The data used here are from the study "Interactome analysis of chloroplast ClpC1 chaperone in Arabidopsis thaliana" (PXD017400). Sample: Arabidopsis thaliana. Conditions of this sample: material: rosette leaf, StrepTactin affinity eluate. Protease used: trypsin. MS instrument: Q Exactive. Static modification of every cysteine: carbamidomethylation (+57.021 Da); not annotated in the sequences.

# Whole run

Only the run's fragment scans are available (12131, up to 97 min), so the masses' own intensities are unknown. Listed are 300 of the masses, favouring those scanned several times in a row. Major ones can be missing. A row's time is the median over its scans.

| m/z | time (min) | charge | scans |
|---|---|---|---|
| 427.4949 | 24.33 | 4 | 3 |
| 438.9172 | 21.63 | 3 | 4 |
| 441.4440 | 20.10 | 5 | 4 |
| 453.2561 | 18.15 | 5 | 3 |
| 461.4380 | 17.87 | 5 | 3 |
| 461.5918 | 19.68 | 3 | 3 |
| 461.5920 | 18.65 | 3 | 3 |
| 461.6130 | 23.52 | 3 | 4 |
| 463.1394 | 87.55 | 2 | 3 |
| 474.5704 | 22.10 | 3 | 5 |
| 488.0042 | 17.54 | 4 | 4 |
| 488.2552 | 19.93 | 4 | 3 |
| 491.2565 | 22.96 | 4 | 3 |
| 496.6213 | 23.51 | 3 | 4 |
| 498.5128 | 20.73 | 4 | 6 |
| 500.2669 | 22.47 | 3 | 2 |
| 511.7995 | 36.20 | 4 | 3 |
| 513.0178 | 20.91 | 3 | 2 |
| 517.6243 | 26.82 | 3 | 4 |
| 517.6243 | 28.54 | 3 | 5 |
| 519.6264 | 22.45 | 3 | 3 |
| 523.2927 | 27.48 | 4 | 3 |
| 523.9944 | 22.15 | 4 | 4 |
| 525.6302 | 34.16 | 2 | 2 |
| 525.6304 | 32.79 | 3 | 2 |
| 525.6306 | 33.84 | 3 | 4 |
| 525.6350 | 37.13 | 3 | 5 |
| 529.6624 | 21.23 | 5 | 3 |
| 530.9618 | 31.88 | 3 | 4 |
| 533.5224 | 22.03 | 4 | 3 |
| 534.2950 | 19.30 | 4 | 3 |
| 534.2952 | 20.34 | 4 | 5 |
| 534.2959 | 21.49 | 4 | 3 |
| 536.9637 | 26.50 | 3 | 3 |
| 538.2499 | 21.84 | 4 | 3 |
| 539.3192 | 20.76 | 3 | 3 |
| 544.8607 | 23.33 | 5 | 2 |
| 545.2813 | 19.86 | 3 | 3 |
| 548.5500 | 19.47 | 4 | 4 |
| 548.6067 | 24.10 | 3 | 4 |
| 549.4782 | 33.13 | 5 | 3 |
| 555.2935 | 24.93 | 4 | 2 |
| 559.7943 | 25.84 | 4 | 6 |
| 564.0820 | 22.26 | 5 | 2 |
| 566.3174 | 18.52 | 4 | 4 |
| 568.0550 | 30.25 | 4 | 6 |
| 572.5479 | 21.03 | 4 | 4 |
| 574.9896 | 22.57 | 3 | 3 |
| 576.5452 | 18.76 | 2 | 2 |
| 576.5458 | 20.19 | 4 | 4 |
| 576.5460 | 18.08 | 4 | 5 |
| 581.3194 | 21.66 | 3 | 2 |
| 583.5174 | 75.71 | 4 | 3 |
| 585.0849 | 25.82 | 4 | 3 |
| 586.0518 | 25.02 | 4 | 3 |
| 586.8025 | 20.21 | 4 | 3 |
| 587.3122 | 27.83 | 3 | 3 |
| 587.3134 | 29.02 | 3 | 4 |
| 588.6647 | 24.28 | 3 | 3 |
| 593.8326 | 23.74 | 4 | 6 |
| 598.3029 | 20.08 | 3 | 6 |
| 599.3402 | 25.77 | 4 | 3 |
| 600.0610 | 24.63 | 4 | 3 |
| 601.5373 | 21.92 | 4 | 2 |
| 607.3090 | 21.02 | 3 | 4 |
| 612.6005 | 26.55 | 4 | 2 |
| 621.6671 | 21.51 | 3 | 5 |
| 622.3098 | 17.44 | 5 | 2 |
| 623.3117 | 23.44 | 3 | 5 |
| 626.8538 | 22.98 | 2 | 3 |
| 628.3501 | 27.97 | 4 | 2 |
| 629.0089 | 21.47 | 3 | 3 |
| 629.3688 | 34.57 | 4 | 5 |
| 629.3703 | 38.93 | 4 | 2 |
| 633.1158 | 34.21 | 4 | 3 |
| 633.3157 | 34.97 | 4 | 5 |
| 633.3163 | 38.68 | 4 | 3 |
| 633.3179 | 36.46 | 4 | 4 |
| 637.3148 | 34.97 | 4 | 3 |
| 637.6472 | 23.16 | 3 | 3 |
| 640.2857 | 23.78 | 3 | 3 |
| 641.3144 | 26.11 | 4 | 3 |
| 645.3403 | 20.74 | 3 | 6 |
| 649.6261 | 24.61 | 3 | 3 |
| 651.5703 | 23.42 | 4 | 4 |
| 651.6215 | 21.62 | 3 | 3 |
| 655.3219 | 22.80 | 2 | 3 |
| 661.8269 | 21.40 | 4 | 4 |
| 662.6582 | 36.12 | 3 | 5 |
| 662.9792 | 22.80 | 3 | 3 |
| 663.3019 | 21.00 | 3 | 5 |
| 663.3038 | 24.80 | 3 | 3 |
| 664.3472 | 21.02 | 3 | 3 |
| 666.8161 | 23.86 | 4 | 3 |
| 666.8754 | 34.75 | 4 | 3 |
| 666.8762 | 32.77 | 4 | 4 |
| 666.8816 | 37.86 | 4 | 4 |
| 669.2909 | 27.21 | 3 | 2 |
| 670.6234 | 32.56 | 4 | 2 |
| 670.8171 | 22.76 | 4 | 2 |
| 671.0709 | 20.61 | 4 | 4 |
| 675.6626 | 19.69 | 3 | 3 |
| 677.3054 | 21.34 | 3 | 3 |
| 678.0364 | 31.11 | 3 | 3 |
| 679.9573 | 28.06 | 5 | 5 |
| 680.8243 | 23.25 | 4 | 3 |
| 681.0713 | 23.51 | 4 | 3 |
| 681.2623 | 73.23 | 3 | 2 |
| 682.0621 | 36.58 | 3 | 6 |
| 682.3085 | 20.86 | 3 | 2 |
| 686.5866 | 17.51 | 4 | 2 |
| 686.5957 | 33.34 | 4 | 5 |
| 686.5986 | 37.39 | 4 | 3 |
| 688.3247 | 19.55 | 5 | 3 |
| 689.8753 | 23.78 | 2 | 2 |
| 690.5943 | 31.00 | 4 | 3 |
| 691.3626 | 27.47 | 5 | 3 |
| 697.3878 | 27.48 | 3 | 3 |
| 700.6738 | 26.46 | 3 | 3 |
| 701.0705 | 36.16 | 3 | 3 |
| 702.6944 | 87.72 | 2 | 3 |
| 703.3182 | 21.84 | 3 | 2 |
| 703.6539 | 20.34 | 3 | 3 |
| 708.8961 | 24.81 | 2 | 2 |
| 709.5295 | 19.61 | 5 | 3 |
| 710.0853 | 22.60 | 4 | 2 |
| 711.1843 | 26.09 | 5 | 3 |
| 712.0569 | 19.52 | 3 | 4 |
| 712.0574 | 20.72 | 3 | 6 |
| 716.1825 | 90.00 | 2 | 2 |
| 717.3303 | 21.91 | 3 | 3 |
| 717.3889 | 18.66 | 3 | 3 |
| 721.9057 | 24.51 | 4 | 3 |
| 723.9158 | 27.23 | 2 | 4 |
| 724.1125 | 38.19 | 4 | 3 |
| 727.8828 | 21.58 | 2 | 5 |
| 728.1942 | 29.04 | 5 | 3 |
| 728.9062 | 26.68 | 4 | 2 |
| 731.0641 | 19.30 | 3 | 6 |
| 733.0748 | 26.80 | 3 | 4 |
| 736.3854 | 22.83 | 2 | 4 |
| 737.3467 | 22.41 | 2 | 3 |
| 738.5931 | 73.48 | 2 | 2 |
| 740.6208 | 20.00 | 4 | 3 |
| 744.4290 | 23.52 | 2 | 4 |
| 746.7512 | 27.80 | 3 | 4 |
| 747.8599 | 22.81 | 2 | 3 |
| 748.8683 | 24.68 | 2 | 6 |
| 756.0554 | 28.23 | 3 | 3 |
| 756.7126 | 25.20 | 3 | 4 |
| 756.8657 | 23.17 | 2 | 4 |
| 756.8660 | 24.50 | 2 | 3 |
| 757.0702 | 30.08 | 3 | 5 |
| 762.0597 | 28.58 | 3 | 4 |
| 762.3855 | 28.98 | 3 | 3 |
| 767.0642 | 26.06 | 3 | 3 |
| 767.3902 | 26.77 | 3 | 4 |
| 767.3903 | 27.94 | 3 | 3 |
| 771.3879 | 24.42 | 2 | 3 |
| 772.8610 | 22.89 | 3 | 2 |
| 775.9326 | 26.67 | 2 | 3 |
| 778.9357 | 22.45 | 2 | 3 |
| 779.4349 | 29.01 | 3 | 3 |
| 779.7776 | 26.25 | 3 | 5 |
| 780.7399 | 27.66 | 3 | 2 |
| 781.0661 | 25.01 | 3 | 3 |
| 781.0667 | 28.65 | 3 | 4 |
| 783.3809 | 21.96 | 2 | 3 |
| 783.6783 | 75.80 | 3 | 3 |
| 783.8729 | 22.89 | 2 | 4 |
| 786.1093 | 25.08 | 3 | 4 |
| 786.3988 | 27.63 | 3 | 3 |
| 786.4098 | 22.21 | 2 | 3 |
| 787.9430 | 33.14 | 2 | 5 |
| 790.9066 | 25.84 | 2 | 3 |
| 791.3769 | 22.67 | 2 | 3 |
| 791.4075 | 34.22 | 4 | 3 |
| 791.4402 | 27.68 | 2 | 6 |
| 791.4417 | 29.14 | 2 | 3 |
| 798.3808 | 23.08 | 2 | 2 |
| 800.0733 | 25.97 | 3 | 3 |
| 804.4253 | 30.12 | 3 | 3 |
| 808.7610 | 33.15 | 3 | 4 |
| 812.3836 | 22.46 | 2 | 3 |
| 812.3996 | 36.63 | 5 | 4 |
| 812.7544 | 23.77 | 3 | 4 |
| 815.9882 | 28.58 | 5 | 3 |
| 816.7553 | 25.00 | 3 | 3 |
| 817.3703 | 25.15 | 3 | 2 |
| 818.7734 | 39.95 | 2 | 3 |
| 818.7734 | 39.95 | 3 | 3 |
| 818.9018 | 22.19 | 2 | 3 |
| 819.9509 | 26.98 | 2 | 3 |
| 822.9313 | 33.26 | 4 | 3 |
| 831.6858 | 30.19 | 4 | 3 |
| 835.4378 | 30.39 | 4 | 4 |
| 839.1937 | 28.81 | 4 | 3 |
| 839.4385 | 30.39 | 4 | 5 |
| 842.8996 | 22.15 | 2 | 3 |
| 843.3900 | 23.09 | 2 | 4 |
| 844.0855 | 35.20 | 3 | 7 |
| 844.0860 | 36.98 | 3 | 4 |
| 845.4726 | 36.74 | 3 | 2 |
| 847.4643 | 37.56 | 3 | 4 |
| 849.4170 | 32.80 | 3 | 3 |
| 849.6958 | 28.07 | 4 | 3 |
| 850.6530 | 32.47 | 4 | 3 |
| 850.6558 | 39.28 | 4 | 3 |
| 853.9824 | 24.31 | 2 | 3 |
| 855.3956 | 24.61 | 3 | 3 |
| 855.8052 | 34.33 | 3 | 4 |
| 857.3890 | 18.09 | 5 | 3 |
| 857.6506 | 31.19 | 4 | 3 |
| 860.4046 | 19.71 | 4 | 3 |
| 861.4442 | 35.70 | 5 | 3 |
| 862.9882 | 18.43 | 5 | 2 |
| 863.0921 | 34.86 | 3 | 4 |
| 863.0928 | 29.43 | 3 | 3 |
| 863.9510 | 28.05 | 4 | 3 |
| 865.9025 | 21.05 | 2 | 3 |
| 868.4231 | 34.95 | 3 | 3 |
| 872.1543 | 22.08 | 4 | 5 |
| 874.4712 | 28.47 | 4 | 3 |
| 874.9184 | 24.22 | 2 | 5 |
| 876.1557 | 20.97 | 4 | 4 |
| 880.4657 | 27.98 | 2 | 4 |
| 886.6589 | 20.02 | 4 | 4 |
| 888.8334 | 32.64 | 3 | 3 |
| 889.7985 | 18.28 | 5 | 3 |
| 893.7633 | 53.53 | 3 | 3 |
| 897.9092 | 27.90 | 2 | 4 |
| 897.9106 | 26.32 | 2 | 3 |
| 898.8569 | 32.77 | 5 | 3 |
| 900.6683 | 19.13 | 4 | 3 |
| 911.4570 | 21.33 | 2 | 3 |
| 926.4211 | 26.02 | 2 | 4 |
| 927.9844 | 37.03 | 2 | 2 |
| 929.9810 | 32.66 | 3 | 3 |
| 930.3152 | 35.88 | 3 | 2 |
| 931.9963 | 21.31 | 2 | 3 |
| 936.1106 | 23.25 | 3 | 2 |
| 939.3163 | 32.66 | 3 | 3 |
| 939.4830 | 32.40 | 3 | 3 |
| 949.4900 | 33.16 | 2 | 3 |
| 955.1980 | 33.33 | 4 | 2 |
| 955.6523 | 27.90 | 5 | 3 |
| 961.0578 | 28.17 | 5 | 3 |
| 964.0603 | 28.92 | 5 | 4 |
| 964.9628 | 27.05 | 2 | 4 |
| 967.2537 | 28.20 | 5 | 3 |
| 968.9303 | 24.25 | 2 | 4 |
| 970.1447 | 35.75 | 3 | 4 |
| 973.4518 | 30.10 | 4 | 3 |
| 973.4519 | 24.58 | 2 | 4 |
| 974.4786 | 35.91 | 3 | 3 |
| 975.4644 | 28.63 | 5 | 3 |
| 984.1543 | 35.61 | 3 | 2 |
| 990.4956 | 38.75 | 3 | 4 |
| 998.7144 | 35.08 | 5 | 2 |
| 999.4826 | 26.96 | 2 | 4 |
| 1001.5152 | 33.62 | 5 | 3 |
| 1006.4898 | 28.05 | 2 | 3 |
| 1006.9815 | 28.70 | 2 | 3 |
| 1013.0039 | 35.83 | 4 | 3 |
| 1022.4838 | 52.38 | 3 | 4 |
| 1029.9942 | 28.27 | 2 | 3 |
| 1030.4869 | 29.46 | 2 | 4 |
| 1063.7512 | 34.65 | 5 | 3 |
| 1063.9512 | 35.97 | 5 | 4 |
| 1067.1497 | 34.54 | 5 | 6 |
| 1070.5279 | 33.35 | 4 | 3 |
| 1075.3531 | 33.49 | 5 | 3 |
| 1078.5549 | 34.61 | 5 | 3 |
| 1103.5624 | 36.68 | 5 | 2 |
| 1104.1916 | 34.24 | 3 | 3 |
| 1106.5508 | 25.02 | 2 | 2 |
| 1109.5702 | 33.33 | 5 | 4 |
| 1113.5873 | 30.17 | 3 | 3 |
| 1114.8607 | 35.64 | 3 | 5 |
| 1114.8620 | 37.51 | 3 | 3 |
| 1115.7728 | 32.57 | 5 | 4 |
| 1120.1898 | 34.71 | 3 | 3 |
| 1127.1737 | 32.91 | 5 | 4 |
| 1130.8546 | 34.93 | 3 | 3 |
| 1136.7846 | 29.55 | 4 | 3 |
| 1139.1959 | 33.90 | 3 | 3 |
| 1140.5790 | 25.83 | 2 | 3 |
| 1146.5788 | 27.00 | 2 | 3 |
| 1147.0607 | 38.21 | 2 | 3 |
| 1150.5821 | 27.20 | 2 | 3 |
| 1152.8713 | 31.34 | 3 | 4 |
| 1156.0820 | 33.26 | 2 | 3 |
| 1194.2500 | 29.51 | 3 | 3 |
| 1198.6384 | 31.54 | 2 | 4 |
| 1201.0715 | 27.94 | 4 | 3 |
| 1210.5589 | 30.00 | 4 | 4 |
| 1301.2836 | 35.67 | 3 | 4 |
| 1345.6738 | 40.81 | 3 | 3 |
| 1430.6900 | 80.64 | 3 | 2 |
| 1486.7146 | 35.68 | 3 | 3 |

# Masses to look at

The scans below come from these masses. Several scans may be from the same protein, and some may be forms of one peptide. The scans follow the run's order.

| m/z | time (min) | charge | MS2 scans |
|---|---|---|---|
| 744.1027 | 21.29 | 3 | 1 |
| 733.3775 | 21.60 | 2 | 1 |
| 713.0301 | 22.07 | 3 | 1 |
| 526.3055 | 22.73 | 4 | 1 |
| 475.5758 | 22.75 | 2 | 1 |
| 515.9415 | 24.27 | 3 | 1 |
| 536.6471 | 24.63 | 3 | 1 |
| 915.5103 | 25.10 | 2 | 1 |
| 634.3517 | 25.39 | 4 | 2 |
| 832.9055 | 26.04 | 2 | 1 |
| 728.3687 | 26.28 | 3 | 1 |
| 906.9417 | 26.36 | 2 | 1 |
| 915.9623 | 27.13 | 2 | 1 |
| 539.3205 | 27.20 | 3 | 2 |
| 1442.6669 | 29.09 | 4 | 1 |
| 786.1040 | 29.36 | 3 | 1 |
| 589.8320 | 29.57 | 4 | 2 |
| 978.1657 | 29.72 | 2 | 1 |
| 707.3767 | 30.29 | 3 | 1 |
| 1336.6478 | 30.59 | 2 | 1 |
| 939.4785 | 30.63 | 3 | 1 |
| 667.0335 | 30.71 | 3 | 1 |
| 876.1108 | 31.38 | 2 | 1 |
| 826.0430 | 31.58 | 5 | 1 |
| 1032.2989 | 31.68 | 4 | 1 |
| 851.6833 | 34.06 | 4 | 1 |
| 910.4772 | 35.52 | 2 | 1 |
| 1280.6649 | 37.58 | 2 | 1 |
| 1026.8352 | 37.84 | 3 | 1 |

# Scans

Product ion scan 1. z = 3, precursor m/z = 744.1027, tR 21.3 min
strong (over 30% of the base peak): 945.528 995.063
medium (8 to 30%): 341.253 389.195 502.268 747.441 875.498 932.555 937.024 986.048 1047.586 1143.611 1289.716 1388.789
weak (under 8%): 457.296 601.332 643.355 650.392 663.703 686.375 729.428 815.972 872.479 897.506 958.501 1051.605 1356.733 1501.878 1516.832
Ion assignments: y5 (650.392); y6 +P (747.441); y8 +GK (932.555); y9 +D (1047.586); y11 +NK (1289.716); y12 +V (1388.789); y13 +I (1501.878); y16++ +PYQ (945.528); y17++ +V (995.063); y18++ +L (1051.605); b3 +KLV (341.253); b6 +PYQ (729.428); y12-NH3++ (686.375); y16-NH3++ (937.024); y17-H2O++ (986.048); PYQI internal (502.268); PYQIV internal (601.332)
Putative peptide: KLVPYQIVNKDGKPYIQVK (prob. 99%)
Source protein: Heat shock 70 kDa protein BIP1 (BIP1, Q9LKR3) (or a close relative)

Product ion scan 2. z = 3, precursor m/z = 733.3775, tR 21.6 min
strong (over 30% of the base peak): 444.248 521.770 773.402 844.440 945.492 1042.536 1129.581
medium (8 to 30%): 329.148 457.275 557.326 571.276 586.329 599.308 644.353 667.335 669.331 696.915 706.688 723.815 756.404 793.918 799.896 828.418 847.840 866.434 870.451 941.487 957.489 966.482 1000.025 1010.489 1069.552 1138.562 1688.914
Ion assignments: y4 (444.248); y5 +L (557.326); y6 +S (644.353); y7 +E (773.402); y8 +A (844.440); y9 +T (945.492); y10 +P (1042.536); y10++ (521.770); y11 +S (1129.581); y18++ (1000.025); b3 +AQE (329.148); b5 +LE (571.276); b7 +KE (828.418); b8 +L (941.487); b9 +Q (1069.552); y16-NH3++ (870.451); b10-H2O (1138.562); b12-NH3++ (669.331)
Putative peptide: AQELEKELQSPTAESLPAEK (prob. 99%)
Source protein: Signal recognition particle subunit SRP68 (At5g61970, A0A654GEA1)

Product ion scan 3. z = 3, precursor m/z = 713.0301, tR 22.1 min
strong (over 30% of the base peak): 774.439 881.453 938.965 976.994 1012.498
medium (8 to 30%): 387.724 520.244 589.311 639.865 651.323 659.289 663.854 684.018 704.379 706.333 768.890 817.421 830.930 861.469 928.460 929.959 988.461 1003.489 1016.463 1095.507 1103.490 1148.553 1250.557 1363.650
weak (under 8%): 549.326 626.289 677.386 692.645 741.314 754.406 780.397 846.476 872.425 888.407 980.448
Ion assignments: y5 (549.326); y7 +GA (677.386); y8 +P (774.439); y8++ (387.724); y9 +S (861.469); y15++ (780.397); y16++ +T (830.930); y17++ +T (881.453); y18++ +D (938.965); y19++ +F (1012.498); b10 (1148.553); b12 +QS (1363.650); y18-H2O++ (929.959); y19-H2O++ (1003.489)
Putative peptide: IFDTTLRDGEQSPGATLTSK (prob. 99%)
Source protein: 2-isopropylmalate synthase 2, chloroplastic (IPMS2, Q9C550)

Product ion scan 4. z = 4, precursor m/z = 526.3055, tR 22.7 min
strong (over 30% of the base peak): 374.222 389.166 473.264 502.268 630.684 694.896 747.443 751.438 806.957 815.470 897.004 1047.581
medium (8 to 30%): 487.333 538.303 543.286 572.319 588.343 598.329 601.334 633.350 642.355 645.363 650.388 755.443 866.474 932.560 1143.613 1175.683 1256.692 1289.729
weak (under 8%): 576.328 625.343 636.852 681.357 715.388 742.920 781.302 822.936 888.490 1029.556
Relative to scan 1, the neutral mass is about 128.09 Da lighter. The peaks in common include scan 1's y5, y6, y8, y9 and y11. Moved by the same mass: that scan's b6 to 601.334 (b5 here).
Ion assignments: y4 (487.333); y5 +Y (650.388); y6 +P (747.443); y6++ (374.222); y8 +GK (932.560); y9 +D (1047.581); y10 +K (1175.683); y10++ (588.343); y11 +N (1289.729); y11++ (645.363); y12++ +V (694.896); y13++ +I (751.438); y14++ +Q (815.470); y15++ +Y (897.004); y15+++ (598.329); y16+++ +P (630.684); y16++++ (473.264); b5 (601.334); y5-NH3 (633.350); y9-H2O (1029.556); y11-NH3++ (636.852); y13-NH3++ (742.920); y14-NH3++ (806.957); y15-NH3++ (888.490); PYQI internal (502.268)
Putative peptide: LVPYQIVNKDGKPYIQVK (prob. 99%)
Source protein: Heat shock 70 kDa protein BIP1 (BIP1, Q9LKR3) (or a close relative)

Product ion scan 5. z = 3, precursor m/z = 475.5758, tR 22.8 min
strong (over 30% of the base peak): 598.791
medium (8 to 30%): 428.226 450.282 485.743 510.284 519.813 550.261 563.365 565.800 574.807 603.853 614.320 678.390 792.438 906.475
Ion assignments: y3 +FRK (450.282); y4 +L (563.365); y5 +D (678.390); y6 +N (792.438); y7 +N (906.475); y8++ +L (510.284); y9++ +E (574.807); y9-H2O++ (565.800)
Putative peptide: FEELNNDLFRK (prob. 99%)
Source protein: Heat shock 70 kDa protein BIP1 (BIP1, Q9LKR3) (or a close relative)

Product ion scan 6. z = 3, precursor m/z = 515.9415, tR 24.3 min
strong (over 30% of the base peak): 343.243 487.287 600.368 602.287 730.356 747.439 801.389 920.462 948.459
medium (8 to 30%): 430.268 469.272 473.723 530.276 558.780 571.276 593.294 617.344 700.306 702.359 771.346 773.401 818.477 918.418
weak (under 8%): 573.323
Ion assignments: y4 (430.268); y5 +G (487.287); y6 +L (600.368); y7 +F (747.439); y8 +A (818.477); b8++ (473.723); b9++ +L (530.276); b10++ +G (558.780); b11++ +S (602.287); y5-H2O (469.272); b11-H2O++ (593.294)
Putative peptide: M[Oxidation]RE[Dehydrated]IAEAFLGSPVK (prob. 20%); else M[Oxidation]REIAE[Dehydrated]AFLGSPVK (prob. 20%)
Source protein: Heat shock 70 kDa protein 4 (HSP70-4, Q9LHA8), if the peptide is right

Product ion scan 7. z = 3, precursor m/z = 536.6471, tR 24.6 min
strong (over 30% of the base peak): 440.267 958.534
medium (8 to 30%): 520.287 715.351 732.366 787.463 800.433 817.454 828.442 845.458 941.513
Ion assignments: y4 (440.267); b7 (787.463); b9 +NG (958.534); y5-NH3 (520.287); b9-NH3 (941.513)
Putative peptide: LLGKFDLNGIPPAPR (prob. 60%)
Source protein: Heat shock 70 kDa protein BIP1 (BIP1, Q9LKR3), if the peptide is right

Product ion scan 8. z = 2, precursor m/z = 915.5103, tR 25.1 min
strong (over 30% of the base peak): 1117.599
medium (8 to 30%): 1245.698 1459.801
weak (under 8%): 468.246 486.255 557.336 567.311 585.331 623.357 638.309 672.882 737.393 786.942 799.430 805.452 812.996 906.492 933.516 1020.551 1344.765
Ion assignments: y7 (737.393); y9 +PV (933.516); y10 +S (1020.551); y11 +P (1117.599); y12 +K (1245.698); y12++ (623.357); y13 +V (1344.765); y13++ (672.882); y14 +D (1459.801); y15++ +L (786.942); b5 (486.255); b6 +V (585.331); b5-H2O (468.246); b6-H2O (567.311); p-H2O++ (906.492)
Putative peptide: GTVLDVKPSPVVAAFSSR (prob. 90%)
Source protein: Subtilisin-like protease SBT1.8 (SBT1.8, Q9ZUF6)

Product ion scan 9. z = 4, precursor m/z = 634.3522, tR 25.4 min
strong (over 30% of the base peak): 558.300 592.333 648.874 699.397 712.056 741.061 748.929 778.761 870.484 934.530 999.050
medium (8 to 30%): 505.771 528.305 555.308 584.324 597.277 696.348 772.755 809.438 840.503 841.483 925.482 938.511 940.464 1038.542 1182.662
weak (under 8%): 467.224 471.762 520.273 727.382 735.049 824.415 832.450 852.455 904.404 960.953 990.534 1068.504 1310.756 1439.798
Ion assignments: y5 (558.300); y8++ +IRD (471.762); y9++ +L (528.305); y10++ +Q (592.333); y11++ +L (648.874); y12++ +T (699.397); y13++ +V (748.929); y15++ +GW (870.484); y16++ +K (934.530); y17++ +E (999.050); y18+++ +H (712.056); y19+++ +S (741.061); y20+++ +L (778.761); y20++++ (584.324); b8 (852.455); b9 +W (1038.542); y8-NH3 (925.482); y17-NH3++ (990.534); LSHE internal (467.224)
Putative peptide: SLLSHEKGWVTLQLIRDPTNAR (prob. 99%)
Source protein: DEAD-box ATP-dependent RNA helicase 3, chloroplastic (RH3, Q8L7S8)

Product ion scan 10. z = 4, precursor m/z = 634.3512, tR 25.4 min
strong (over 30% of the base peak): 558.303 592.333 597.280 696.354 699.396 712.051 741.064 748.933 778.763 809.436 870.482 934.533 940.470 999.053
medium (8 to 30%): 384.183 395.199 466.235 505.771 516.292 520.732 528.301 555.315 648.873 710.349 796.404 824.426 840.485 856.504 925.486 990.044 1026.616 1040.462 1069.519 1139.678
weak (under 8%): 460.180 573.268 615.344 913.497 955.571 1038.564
The same precursor as scan 9 and at about the same time. Shared peaks include scan 9's y12++, y13++, y15++, y16++, y17++, y18+++, y19+++ and y20+++.
Ion assignments: y5 (558.303); y9++ (528.301); y10++ +Q (592.333); y11++ +L (648.873); y12++ +T (699.396); y13++ +V (748.933); y15++ +GW (870.482); y16++ +K (934.533); y17++ +E (999.053); y18+++ +H (712.051); y19+++ +S (741.064); y20+++ +L (778.763); y8-NH3 (925.486); y9-NH3 (1038.564); y17-H2O++ (990.044)
Putative peptide: SLLSHEKGWVTLQLIRDPTNAR (prob. 99%)
Source protein: DEAD-box ATP-dependent RNA helicase 3, chloroplastic (RH3, Q8L7S8)

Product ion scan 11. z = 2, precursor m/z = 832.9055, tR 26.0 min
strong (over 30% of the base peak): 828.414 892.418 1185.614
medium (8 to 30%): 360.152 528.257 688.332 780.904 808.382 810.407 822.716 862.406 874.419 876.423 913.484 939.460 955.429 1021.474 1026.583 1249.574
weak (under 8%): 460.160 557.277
Ion assignments: nothing assigned
Putative peptide: unidentified

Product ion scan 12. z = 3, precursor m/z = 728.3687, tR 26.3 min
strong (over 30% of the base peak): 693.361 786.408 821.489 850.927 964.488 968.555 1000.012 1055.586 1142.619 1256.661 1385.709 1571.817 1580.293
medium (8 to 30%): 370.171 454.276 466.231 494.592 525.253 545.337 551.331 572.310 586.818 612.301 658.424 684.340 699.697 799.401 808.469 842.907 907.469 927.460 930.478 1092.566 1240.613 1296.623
Ion assignments: y4 (545.337); y5 +L (658.424); y6 +Y (821.489); y7 +F (968.555); y8 +S (1055.586); y9 +S (1142.619); y10 +N (1256.661); y11 +E (1385.709); y11++ (693.361); y13 +SV (1571.817); y13++ (786.408); y14++ +E (850.927); y15++ +L (907.469); y16++ +N (964.488); y17++ +A (1000.012); b4 (370.171); b6 +LE (612.301); y11-H2O++ (684.340); b5-NH3 (466.231)
Putative peptide: SPANLESVENSSFYLRLEK (prob. 99%)
Source protein: Protein EXECUTER 1, chloroplastic (EX1, Q93YW0)

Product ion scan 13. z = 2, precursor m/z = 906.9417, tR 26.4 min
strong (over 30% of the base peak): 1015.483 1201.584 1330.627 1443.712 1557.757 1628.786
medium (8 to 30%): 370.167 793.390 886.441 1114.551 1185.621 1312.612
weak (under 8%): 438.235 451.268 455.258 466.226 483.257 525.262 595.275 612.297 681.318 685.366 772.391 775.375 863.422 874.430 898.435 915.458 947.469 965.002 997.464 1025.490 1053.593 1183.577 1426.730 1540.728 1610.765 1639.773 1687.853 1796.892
Compared with scan 12, this peptide measures about 370.22 Da lighter. The peaks in common include that scan's b4 and b6. Moved by the same mass: that scan's y6 to 451.268 (y3 here), y8 to 685.366 (y5 here), y9 to 772.391 (y6 here), y10 to 886.441 (y7 here), y11 to 1015.483 (y8 here).
Ion assignments: y3 +YLR (451.268); y5 +SF (685.366); y6 +S (772.391); y7 +N (886.441); y8 +E (1015.483); y9 +V (1114.551); y10 +S (1201.584); y11 +E (1330.627); y12 +L (1443.712); y13 +N (1557.757); y14 +A (1628.786); y15++ +P (863.422); b4 (370.167); b5 +L (483.257); b6 +E (612.297); y8-H2O (997.464); y10-H2O (1183.577); y11-H2O (1312.612); y13-NH3 (1540.728); y14-H2O (1610.765); b5-NH3 (466.226); b6-NH3 (595.275); b7-H2O (681.318); a5 (455.258); p-NH3++ (898.435); PANLE internal (525.262)
Putative peptide: SPANLESVENSSFYLR (prob. 99%)
Source protein: Protein EXECUTER 1, chloroplastic (EX1, Q93YW0)

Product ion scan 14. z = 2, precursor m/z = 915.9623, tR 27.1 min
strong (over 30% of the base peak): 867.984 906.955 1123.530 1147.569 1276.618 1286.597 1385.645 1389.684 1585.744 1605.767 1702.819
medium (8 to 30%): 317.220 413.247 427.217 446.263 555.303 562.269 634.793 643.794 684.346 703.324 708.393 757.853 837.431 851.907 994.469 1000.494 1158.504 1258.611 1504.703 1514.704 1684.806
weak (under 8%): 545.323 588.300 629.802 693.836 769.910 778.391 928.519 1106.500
Ion assignments: y3 +AVK (317.220); y4 +E (446.263); y5 +V (545.323); y6 +Y (708.393); y7 +E (837.431); y8 +Y (1000.494); y9 +F (1147.569); y10 +E (1276.618); y11 +I (1389.684); y12 +D (1504.703); y13 +T (1605.767); y14 +P (1702.819); y14++ (851.907); b5 (555.303); b6 +E (684.346); b8 +FY (994.469); b9 +E (1123.530); b9++ (562.269); b10 +Y (1286.597); b10++ (643.794); b11 +V (1385.645); b12 +E (1514.704); b12++ (757.853); b13 +A (1585.744); b14 +V (1684.806); y10-H2O (1258.611); y10-H2O++ (629.802); b9-NH3 (1106.500); b10-H2O++ (634.793); p-H2O++ (906.955); PTDI internal (427.217); PTDIEF internal (703.324)
Putative peptide: KPTDIEFYEYVEAVK (prob. 99%)
Source protein: Protein EXECUTER 1, chloroplastic (EX1, Q93YW0)

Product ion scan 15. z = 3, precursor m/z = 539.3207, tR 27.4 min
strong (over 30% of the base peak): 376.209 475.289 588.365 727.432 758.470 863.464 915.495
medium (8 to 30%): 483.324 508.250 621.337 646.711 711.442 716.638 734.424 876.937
Ion assignments: y4 (475.289); b5 (588.365); b8 +ETP (915.495)
Putative peptide: MKKSIETPLLLNTK (prob. 60%)
Source protein: Protein DETOXIFICATION 9 (DTX9, Q9C9M8), if the peptide is right

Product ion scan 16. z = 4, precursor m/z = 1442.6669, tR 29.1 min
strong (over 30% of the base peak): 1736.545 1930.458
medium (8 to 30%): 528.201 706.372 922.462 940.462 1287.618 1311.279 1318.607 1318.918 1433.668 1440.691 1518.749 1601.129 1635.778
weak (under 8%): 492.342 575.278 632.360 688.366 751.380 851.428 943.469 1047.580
Ion assignments: nothing assigned
Putative peptide: unassigned

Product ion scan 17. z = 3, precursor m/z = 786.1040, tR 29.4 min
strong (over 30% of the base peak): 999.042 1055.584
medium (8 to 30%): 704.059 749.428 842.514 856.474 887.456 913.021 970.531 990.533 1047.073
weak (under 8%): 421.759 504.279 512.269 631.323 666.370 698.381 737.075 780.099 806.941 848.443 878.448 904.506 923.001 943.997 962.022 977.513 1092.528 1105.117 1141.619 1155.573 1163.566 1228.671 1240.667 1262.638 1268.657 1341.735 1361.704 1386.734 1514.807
Ion assignments: y4 (504.279); y7 +PLK (842.514); y7++ (421.759); y10 +GNQ (1141.619); y11 +S (1228.671); y12 +L (1341.735); y13++ +R (749.428); y14++ +D (806.941); y15++ +V (856.474); y16++ +I (913.021); y17++ +D (970.531); y18++ +G (999.042); y19++ +I (1055.584); y19+++ (704.059); y20++ +V (1105.117); b13 (1386.734); b14 +Q (1514.807); y16-NH3++ (904.506); y17-NH3++ (962.022); y18-NH3++ (990.533); y19-NH3++ (1047.073); p-H2O+++ (780.099)
Putative peptide: FVIGDIVDRLSGNQPLKESLR (prob. 99%)
Source protein: Protein EXECUTER 1, chloroplastic (EX1, Q93YW0)

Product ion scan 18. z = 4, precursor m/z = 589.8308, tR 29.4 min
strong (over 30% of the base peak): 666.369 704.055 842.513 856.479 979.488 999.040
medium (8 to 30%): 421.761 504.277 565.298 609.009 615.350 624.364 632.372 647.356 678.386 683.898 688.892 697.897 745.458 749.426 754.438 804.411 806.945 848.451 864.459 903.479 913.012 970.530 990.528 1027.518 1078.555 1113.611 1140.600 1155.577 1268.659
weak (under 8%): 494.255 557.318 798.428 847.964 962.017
Same neutral mass as scan 17, at another charge and at about the same time. The peaks in common include that scan's y7++, y13++, y14++, y15++, y16++, y17++, y18++ and y19+++.
Ion assignments: y4 (504.277); y5 +K (632.372); y6 +L (745.458); y7 +P (842.513); y7++ (421.761); y13++ (749.426); y14++ +D (806.945); y15++ +V (856.479); y16++ +I (913.012); y16+++ (609.009); y17++ +D (970.530); y17+++ (647.356); y18++ +G (999.040); y18+++ (666.369); y19+++ +I (704.055); y5-NH3 (615.350); y14-NH3++ (798.428); y15-NH3++ (847.964); y17-NH3++ (962.017); y18-NH3++ (990.528)
Putative peptide: FVIGDIVDRLSGNQPLKESLR (prob. 99%)
Source protein: Protein EXECUTER 1, chloroplastic (EX1, Q93YW0)

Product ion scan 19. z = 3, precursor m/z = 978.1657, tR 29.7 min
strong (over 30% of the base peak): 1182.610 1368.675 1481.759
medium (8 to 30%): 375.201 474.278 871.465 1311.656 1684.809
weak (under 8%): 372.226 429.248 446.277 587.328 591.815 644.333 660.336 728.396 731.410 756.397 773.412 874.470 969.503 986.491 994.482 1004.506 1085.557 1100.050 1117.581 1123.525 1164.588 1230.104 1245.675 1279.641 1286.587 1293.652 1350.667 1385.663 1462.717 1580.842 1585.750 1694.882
Ion assignments: y4 (372.226); y7 +PYV (731.410); y10 +TGD (1004.506); y11 +L (1117.581); y12 +K (1245.675); b8 (994.482); b9 +E (1123.525); b10 +Y (1286.587); b11 +V (1385.663); b13 +EA (1585.750); b14 +V (1684.809); b19++ (1100.050); b21++ +PY (1230.104); b22++ +V (1279.641); y10-H2O (986.491); y23-NH3++ (1293.652)
Putative peptide: KPTDIEFYEYVEAVKLTGDPYVPAGK isolated at M+3 (prob. 90%)
Source protein: Protein EXECUTER 1, chloroplastic (EX1, Q93YW0)

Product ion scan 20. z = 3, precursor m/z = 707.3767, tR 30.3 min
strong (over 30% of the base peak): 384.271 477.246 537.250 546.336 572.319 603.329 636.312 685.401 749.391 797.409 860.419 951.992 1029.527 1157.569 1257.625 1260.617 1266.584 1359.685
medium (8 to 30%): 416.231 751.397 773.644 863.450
Ion assignments: y5 (537.250); y6 +V (636.312); y7 +L (749.391); b7 (685.401); b11 (1157.569); y6-CH4SO (572.319); b8-NH3 (797.409)
Putative peptide: DAGVTIKEVDEVLLVGGM[Oxidation]TR isolated at M+2 (prob. 90%)
Source protein: Heat shock 70 kDa protein 9, mitochondrial (HSP70-9, Q8GUM2)

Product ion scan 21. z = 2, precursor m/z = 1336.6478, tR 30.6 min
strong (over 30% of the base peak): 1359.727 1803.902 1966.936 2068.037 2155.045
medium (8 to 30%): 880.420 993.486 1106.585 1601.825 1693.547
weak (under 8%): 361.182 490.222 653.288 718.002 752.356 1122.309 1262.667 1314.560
Ion assignments: y3 +GER (361.182); y4 +E (490.222); y5 +Y (653.288); y6 +V (752.356); y7 +Q (880.420); y8 +I (993.486); y9 +L (1106.585); y11 +GV (1262.667); y12 +P (1359.727); y14 +NQ (1601.825); y16 +SD (1803.902); y17 +Y (1966.936); y18 +T (2068.037); y19 +S (2155.045)
Putative peptide: EQIFSTYSDNQPGVLIQVYEGER (prob. 99%)
Source protein: Heat shock 70 kDa protein 4 (HSP70-4, Q9LHA8)

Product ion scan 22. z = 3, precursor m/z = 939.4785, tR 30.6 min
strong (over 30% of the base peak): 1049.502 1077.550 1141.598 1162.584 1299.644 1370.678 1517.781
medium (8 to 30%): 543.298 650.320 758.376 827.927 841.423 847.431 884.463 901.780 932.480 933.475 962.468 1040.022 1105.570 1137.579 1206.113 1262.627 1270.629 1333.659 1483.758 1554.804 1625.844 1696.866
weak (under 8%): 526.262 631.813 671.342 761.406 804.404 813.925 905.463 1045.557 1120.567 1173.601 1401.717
Ion assignments: y5 (543.298); y6 +Q (671.342); y7 +S (758.376); y8 +F (905.463); y9 +G (962.468); y10 +S (1049.502); y11 +L (1162.584); y12 +H (1299.644); y12++ (650.320); y13 +A (1370.678); y14 +L (1483.758); y15 +A (1554.804); y16 +A (1625.844); y17 +A (1696.866); y22++ (1077.550); y23++ +K (1141.598); y24++ +E (1206.113); y25++ +E (1270.629); y25+++ (847.431); y26+++ +Y (901.780); b10 (1120.567); b12 +AA (1262.627); b12++ (631.813); b13 +A (1333.659); b15 +LA (1517.781); b16++ +H (827.927); b17++ +L (884.463); b22++ (1137.579); y5-NH3 (526.262); y16-H2O++ (804.404); y19-NH3++ (932.480); y21-H2O++ (1040.022); b11-H2O (1173.601); p-H2O+++ (933.475)
Putative peptide: LYEEKGTDALAAALAHLSGFSQPPSSR (prob. 99%)
Source protein: DEAD-box ATP-dependent RNA helicase 3, chloroplastic (RH3, Q8L7S8)

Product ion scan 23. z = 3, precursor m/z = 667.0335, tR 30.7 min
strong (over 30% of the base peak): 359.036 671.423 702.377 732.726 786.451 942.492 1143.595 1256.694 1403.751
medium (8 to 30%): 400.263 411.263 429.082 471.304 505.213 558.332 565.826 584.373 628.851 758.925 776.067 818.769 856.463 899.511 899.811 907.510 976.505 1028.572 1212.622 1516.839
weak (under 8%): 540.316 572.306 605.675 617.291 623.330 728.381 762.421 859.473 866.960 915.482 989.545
Ion assignments: y3 +PKR (400.263); y4 +A (471.304); y6 +SI (671.423); y7 +D (786.451); y9 +EI (1028.572); y10 +D (1143.595); y10++ (572.306); y11 +I (1256.694); y11++ (628.851); y12 +F (1403.751); y12++ (702.377); y13 +I (1516.839); y13++ (758.925); y16++ +PSI (907.510); PSII internal (411.263); PSIIF internal (558.332)
Putative peptide: NAPSIIFIDEIDSIAPKR (prob. 99%)
Source protein: Cell division control protein 48 homolog A (CDC48A, P54609) (or a close relative)

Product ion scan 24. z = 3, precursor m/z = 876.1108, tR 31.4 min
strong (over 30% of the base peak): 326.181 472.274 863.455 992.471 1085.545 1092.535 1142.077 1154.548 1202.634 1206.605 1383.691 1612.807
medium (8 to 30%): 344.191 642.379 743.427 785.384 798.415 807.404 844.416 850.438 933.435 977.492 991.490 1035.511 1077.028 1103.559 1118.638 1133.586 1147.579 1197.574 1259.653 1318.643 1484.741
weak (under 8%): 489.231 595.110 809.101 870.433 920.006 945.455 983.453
Ion assignments: y8 (850.438); y10 +NQ (1092.535); y12 +YK (1383.691); y13 +T (1484.741); y14 +Q (1612.807); y15++ +L (863.455); y16++ +I (920.006); y17++ +D (977.492); y19++ +TD (1085.545); y20++ +I (1142.077); y21++ +E (1206.605); y11-H2O (1202.634); y19-NH3++ (1077.028); y20-NH3++ (1133.586); p-NH3+++ (870.433)
Putative peptide: TLEITDDILQTYKNQGGYDLLGR (prob. 90%)
Source protein: Pyrophosphate--fructose 6-phosphate 1-phosphotransferase subunit alpha 1 (PFP-ALPHA1, Q9SYP2)

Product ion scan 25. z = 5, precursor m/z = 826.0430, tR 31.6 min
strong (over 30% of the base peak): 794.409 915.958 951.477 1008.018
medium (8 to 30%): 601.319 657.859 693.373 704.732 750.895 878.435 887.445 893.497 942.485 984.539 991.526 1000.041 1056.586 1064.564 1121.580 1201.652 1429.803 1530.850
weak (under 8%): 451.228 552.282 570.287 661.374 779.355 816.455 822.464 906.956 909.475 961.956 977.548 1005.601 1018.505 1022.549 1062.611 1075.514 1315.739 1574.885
Ion assignments: y5 (661.374); y11++ (601.319); y12++ +I (657.859); y13++ +A (693.373); y14++ +D (750.895); y15++ +S (794.409); y16++ +W (887.445); y17++ +G (915.958); y18++ +A (951.477); y19++ +L (1008.018); y20++ +I (1064.564); y21++ +N (1121.580); b6 (570.287); b9 +PEI (909.475); b10 +L (1022.549); b15 (1574.885); b16++ +G (816.455); b18++ +PG (893.497); b20++ +VN (1000.041); b21++ +I (1056.586); y16-H2O++ (878.435); y17-H2O++ (906.956); y18-H2O++ (942.485); b5-H2O (451.228); b6-H2O (552.282); b8-NH3 (779.355); b20-NH3++ (991.526)
Putative peptide: GPNTVTPEILKPDVIGPGVNILAGWSDAIGPTGLDKDSRR (prob. 90%)
Source protein: Subtilisin-like protease SBT1.8 (SBT1.8, Q9ZUF6)

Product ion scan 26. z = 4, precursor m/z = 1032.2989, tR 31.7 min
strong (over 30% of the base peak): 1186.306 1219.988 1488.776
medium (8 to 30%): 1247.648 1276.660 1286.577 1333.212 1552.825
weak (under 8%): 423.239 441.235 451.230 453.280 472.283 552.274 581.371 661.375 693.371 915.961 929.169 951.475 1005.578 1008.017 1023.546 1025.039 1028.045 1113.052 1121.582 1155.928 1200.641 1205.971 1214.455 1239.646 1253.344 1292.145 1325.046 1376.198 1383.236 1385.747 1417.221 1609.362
Same neutral mass as scan 25, in a different charge state and at about the same time. Shared peaks include that scan's y5, y13++, y17++, y18++, y19++ and y21++.
Ion assignments: y5 (661.375); y13 (1385.747); y13++ (693.371); y17++ (915.961); y18++ +A (951.475); y19++ +L (1008.017); y21++ +NI (1121.582); y25++ (1276.660); y26++ +I (1333.212); y29++ +PDV (1488.776); y30++ +K (1552.825); y31++ +L (1609.362); y34+++ +PEI (1186.306); y35+++ +T (1219.988); y24-NH3++ (1239.646); b5-H2O (451.230); b6-H2O (552.274); p-NH3++++ (1028.045); TPEI internal (441.235)
Putative peptide: GPNTVTPEILKPDVIGPGVNILAGWSDAIGPTGLDKDSRR (prob. 90%)
Source protein: Subtilisin-like protease SBT1.8 (SBT1.8, Q9ZUF6)

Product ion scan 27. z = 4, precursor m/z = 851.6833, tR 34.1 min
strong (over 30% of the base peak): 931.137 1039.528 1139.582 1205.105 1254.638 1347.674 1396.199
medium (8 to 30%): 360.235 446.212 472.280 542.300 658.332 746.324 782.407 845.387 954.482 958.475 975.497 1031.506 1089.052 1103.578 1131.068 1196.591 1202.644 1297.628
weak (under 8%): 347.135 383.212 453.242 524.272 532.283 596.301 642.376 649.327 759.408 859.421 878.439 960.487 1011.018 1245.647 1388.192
Ion assignments: y3 +GKR (360.235); y5 +GN[Deamidated] (532.283); y7 +NL (759.408); y14++ (782.407); y18++ (975.497); y19++ +A (1011.018); y20++ +G (1039.528); y21++ +V (1089.052); y22++ +T (1139.582); y23++ +M (1205.105); y24++ +V (1254.638); y25++ +W (1347.674); y26++ +P (1396.199); y26+++ (931.137); b6 (542.300); y9-NH3 (960.487); y22-NH3++ (1131.068); y23-NH3++ (1196.591); y24-H2O++ (1245.647); b7-NH3 (596.301); b9-H2O (878.439)
Putative peptide: ASVANVAPWVMTVGAGTLDRDFPAFANLGN[Deamidated]GKR (prob. 90%)
Source protein: Subtilisin-like protease SBT1.8 (SBT1.8, Q9ZUF6)

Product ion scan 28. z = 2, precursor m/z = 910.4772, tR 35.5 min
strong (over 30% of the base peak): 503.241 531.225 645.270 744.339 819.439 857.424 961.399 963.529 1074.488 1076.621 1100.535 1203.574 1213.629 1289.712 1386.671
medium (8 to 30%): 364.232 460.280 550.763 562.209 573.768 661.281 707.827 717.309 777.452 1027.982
Ion assignments: y4 (460.280); y7 +GLF (777.452); y8 +W (963.529); y9 +I (1076.621); y11 +NV (1289.712); y15++ (819.439); b6 (531.225); b7 +N (645.270); b8 +V (744.339); b9 +I (857.424); b11 +WG (1100.535); b11++ (550.763); b12 +L (1213.629)
Putative peptide: [Gln->pyro-Glu]-QAPGGHNVIWGLFEALK (prob. 99%)
Source protein: Pyrophosphate--fructose 6-phosphate 1-phosphotransferase subunit alpha 1 (PFP-ALPHA1, Q9SYP2)

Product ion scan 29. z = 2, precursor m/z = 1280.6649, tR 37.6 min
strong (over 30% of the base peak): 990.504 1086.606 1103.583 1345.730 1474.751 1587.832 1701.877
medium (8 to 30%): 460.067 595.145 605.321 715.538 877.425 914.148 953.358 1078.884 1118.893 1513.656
Ion assignments: y9 (877.425); y10 +L (990.504); y11 +I (1103.583); y14 +EEI (1474.751); y15 +L (1587.832); y16 +N (1701.877)
Putative peptide: IESIDSLTNLEEIILASDGAMVAR (prob. 90%)
Source protein: Plastidial pyruvate kinase 1, chloroplastic (PKP1, Q9LIK0)

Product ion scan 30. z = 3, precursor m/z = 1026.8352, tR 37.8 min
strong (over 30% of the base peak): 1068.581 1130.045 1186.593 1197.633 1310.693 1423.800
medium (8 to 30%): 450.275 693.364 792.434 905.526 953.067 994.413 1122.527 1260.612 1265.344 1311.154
Ion assignments: y3 +FKR (450.275); y5 +NE (693.364); y6 +V (792.434); y7 +L (905.526); y8 +Y (1068.581); y9 +E (1197.633); y10 +L (1310.693); y11 +L (1423.800); y19++ (1130.045); y20++ +L (1186.593)
Putative peptide: ATNGDTFLGGEDFDNTLLEYLVNEFKR (prob. 90%)
Source protein: Heat shock 70 kDa protein 9, mitochondrial (HSP70-9, Q8GUM2)

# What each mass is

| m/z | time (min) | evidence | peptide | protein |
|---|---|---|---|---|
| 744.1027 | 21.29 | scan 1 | KLVPYQIVNKDGKPYIQVK | BIP1 (or a close relative) |
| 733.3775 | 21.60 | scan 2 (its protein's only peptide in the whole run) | AQELEKELQSPTAESLPAEK | Signal recognition particle subunit SRP68 (A0A654GEA1) (rests on one peptide) |
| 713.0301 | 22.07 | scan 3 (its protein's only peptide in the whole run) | IFDTTLRDGEQSPGATLTSK | IPMS2 (rests on one peptide) |
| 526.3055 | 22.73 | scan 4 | LVPYQIVNKDGKPYIQVK | BIP1 (or a close relative) |
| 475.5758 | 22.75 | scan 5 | FEELNNDLFRK | BIP1 (or a close relative) |
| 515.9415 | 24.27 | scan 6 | M[Oxidation]RE[Dehydrated]IAEAFLGSPVK (only a guess) | HSP70-4, if the peptide is right |
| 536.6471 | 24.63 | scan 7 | LLGKFDLNGIPPAPR (uncertain) | BIP1, if the peptide is right |
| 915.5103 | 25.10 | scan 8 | GTVLDVKPSPVVAAFSSR | SBT1.8 |
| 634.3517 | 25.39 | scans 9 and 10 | SLLSHEKGWVTLQLIRDPTNAR | RH3 |
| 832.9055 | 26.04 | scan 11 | unknown | - |
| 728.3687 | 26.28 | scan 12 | SPANLESVENSSFYLRLEK | EX1 |
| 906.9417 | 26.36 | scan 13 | SPANLESVENSSFYLR | EX1 |
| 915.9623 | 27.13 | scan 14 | KPTDIEFYEYVEAVK | EX1 |
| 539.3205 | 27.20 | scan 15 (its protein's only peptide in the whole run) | MKKSIETPLLLNTK (uncertain) | DTX9, if the peptide is right (rests on one peptide) |
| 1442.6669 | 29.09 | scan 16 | unknown | - |
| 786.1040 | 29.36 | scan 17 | FVIGDIVDRLSGNQPLKESLR | EX1 |
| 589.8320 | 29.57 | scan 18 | FVIGDIVDRLSGNQPLKESLR | EX1 |
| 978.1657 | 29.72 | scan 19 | KPTDIEFYEYVEAVKLTGDPYVPAGK isolated at M+3 | EX1 |
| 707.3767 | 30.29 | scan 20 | DAGVTIKEVDEVLLVGGM[Oxidation]TR isolated at M+2 | HSP70-9 |
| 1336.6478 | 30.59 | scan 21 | EQIFSTYSDNQPGVLIQVYEGER | HSP70-4 |
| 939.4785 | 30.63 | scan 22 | LYEEKGTDALAAALAHLSGFSQPPSSR | RH3 |
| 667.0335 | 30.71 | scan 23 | NAPSIIFIDEIDSIAPKR | CDC48A (or a close relative) |
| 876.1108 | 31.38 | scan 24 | TLEITDDILQTYKNQGGYDLLGR | PFP-ALPHA1 |
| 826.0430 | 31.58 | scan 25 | GPNTVTPEILKPDVIGPGVNILAGWSDAIGPTGLDKDSRR | SBT1.8 |
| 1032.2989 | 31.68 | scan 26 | GPNTVTPEILKPDVIGPGVNILAGWSDAIGPTGLDKDSRR | SBT1.8 |
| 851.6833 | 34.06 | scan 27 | ASVANVAPWVMTVGAGTLDRDFPAFANLGN[Deamidated]GKR | SBT1.8 |
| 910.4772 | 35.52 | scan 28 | [Gln->pyro-Glu]-QAPGGHNVIWGLFEALK | PFP-ALPHA1 |
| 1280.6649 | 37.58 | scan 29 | IESIDSLTNLEEIILASDGAMVAR | PKP1 |
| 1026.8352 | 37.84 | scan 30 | ATNGDTFLGGEDFDNTLLEYLVNEFKR | HSP70-9 |

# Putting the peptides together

- Scans 1, 4 and 5: 3 peptides of Heat shock 70 kDa protein BIP1 (BIP1, Q9LKR3). These scans cover residues 119-137 and 333-343 of its 669 residues. Each could also come from a close relative. Scan 7 may belong here too.
- Scans 8, 25, 26 and 27: 3 peptides of Subtilisin-like protease SBT1.8 (SBT1.8, Q9ZUF6). These scans cover residues 316-348 and 469-526 of its 754 residues.
- Scans 9, 10 and 22: 2 peptides of DEAD-box ATP-dependent RNA helicase 3, chloroplastic (RH3, Q8L7S8). These scans cover residues 514-562 of its 748 residues.
- Scans 12, 13, 14, 17, 18 and 19: 5 peptides of Protein EXECUTER 1, chloroplastic (EX1, Q93YW0). These scans cover residues 413-452 and 573-598 of its 684 residues.
- Scans 20 and 30: 2 peptides of Heat shock 70 kDa protein 9, mitochondrial (HSP70-9, Q8GUM2). These scans cover residues 264-290 and 370-389 of its 682 residues.
- Scans 24 and 28: 2 peptides of Pyrophosphate--fructose 6-phosphate 1-phosphotransferase subunit alpha 1 (PFP-ALPHA1, Q9SYP2). These scans cover residues 97-113 and 136-158 of its 614 residues.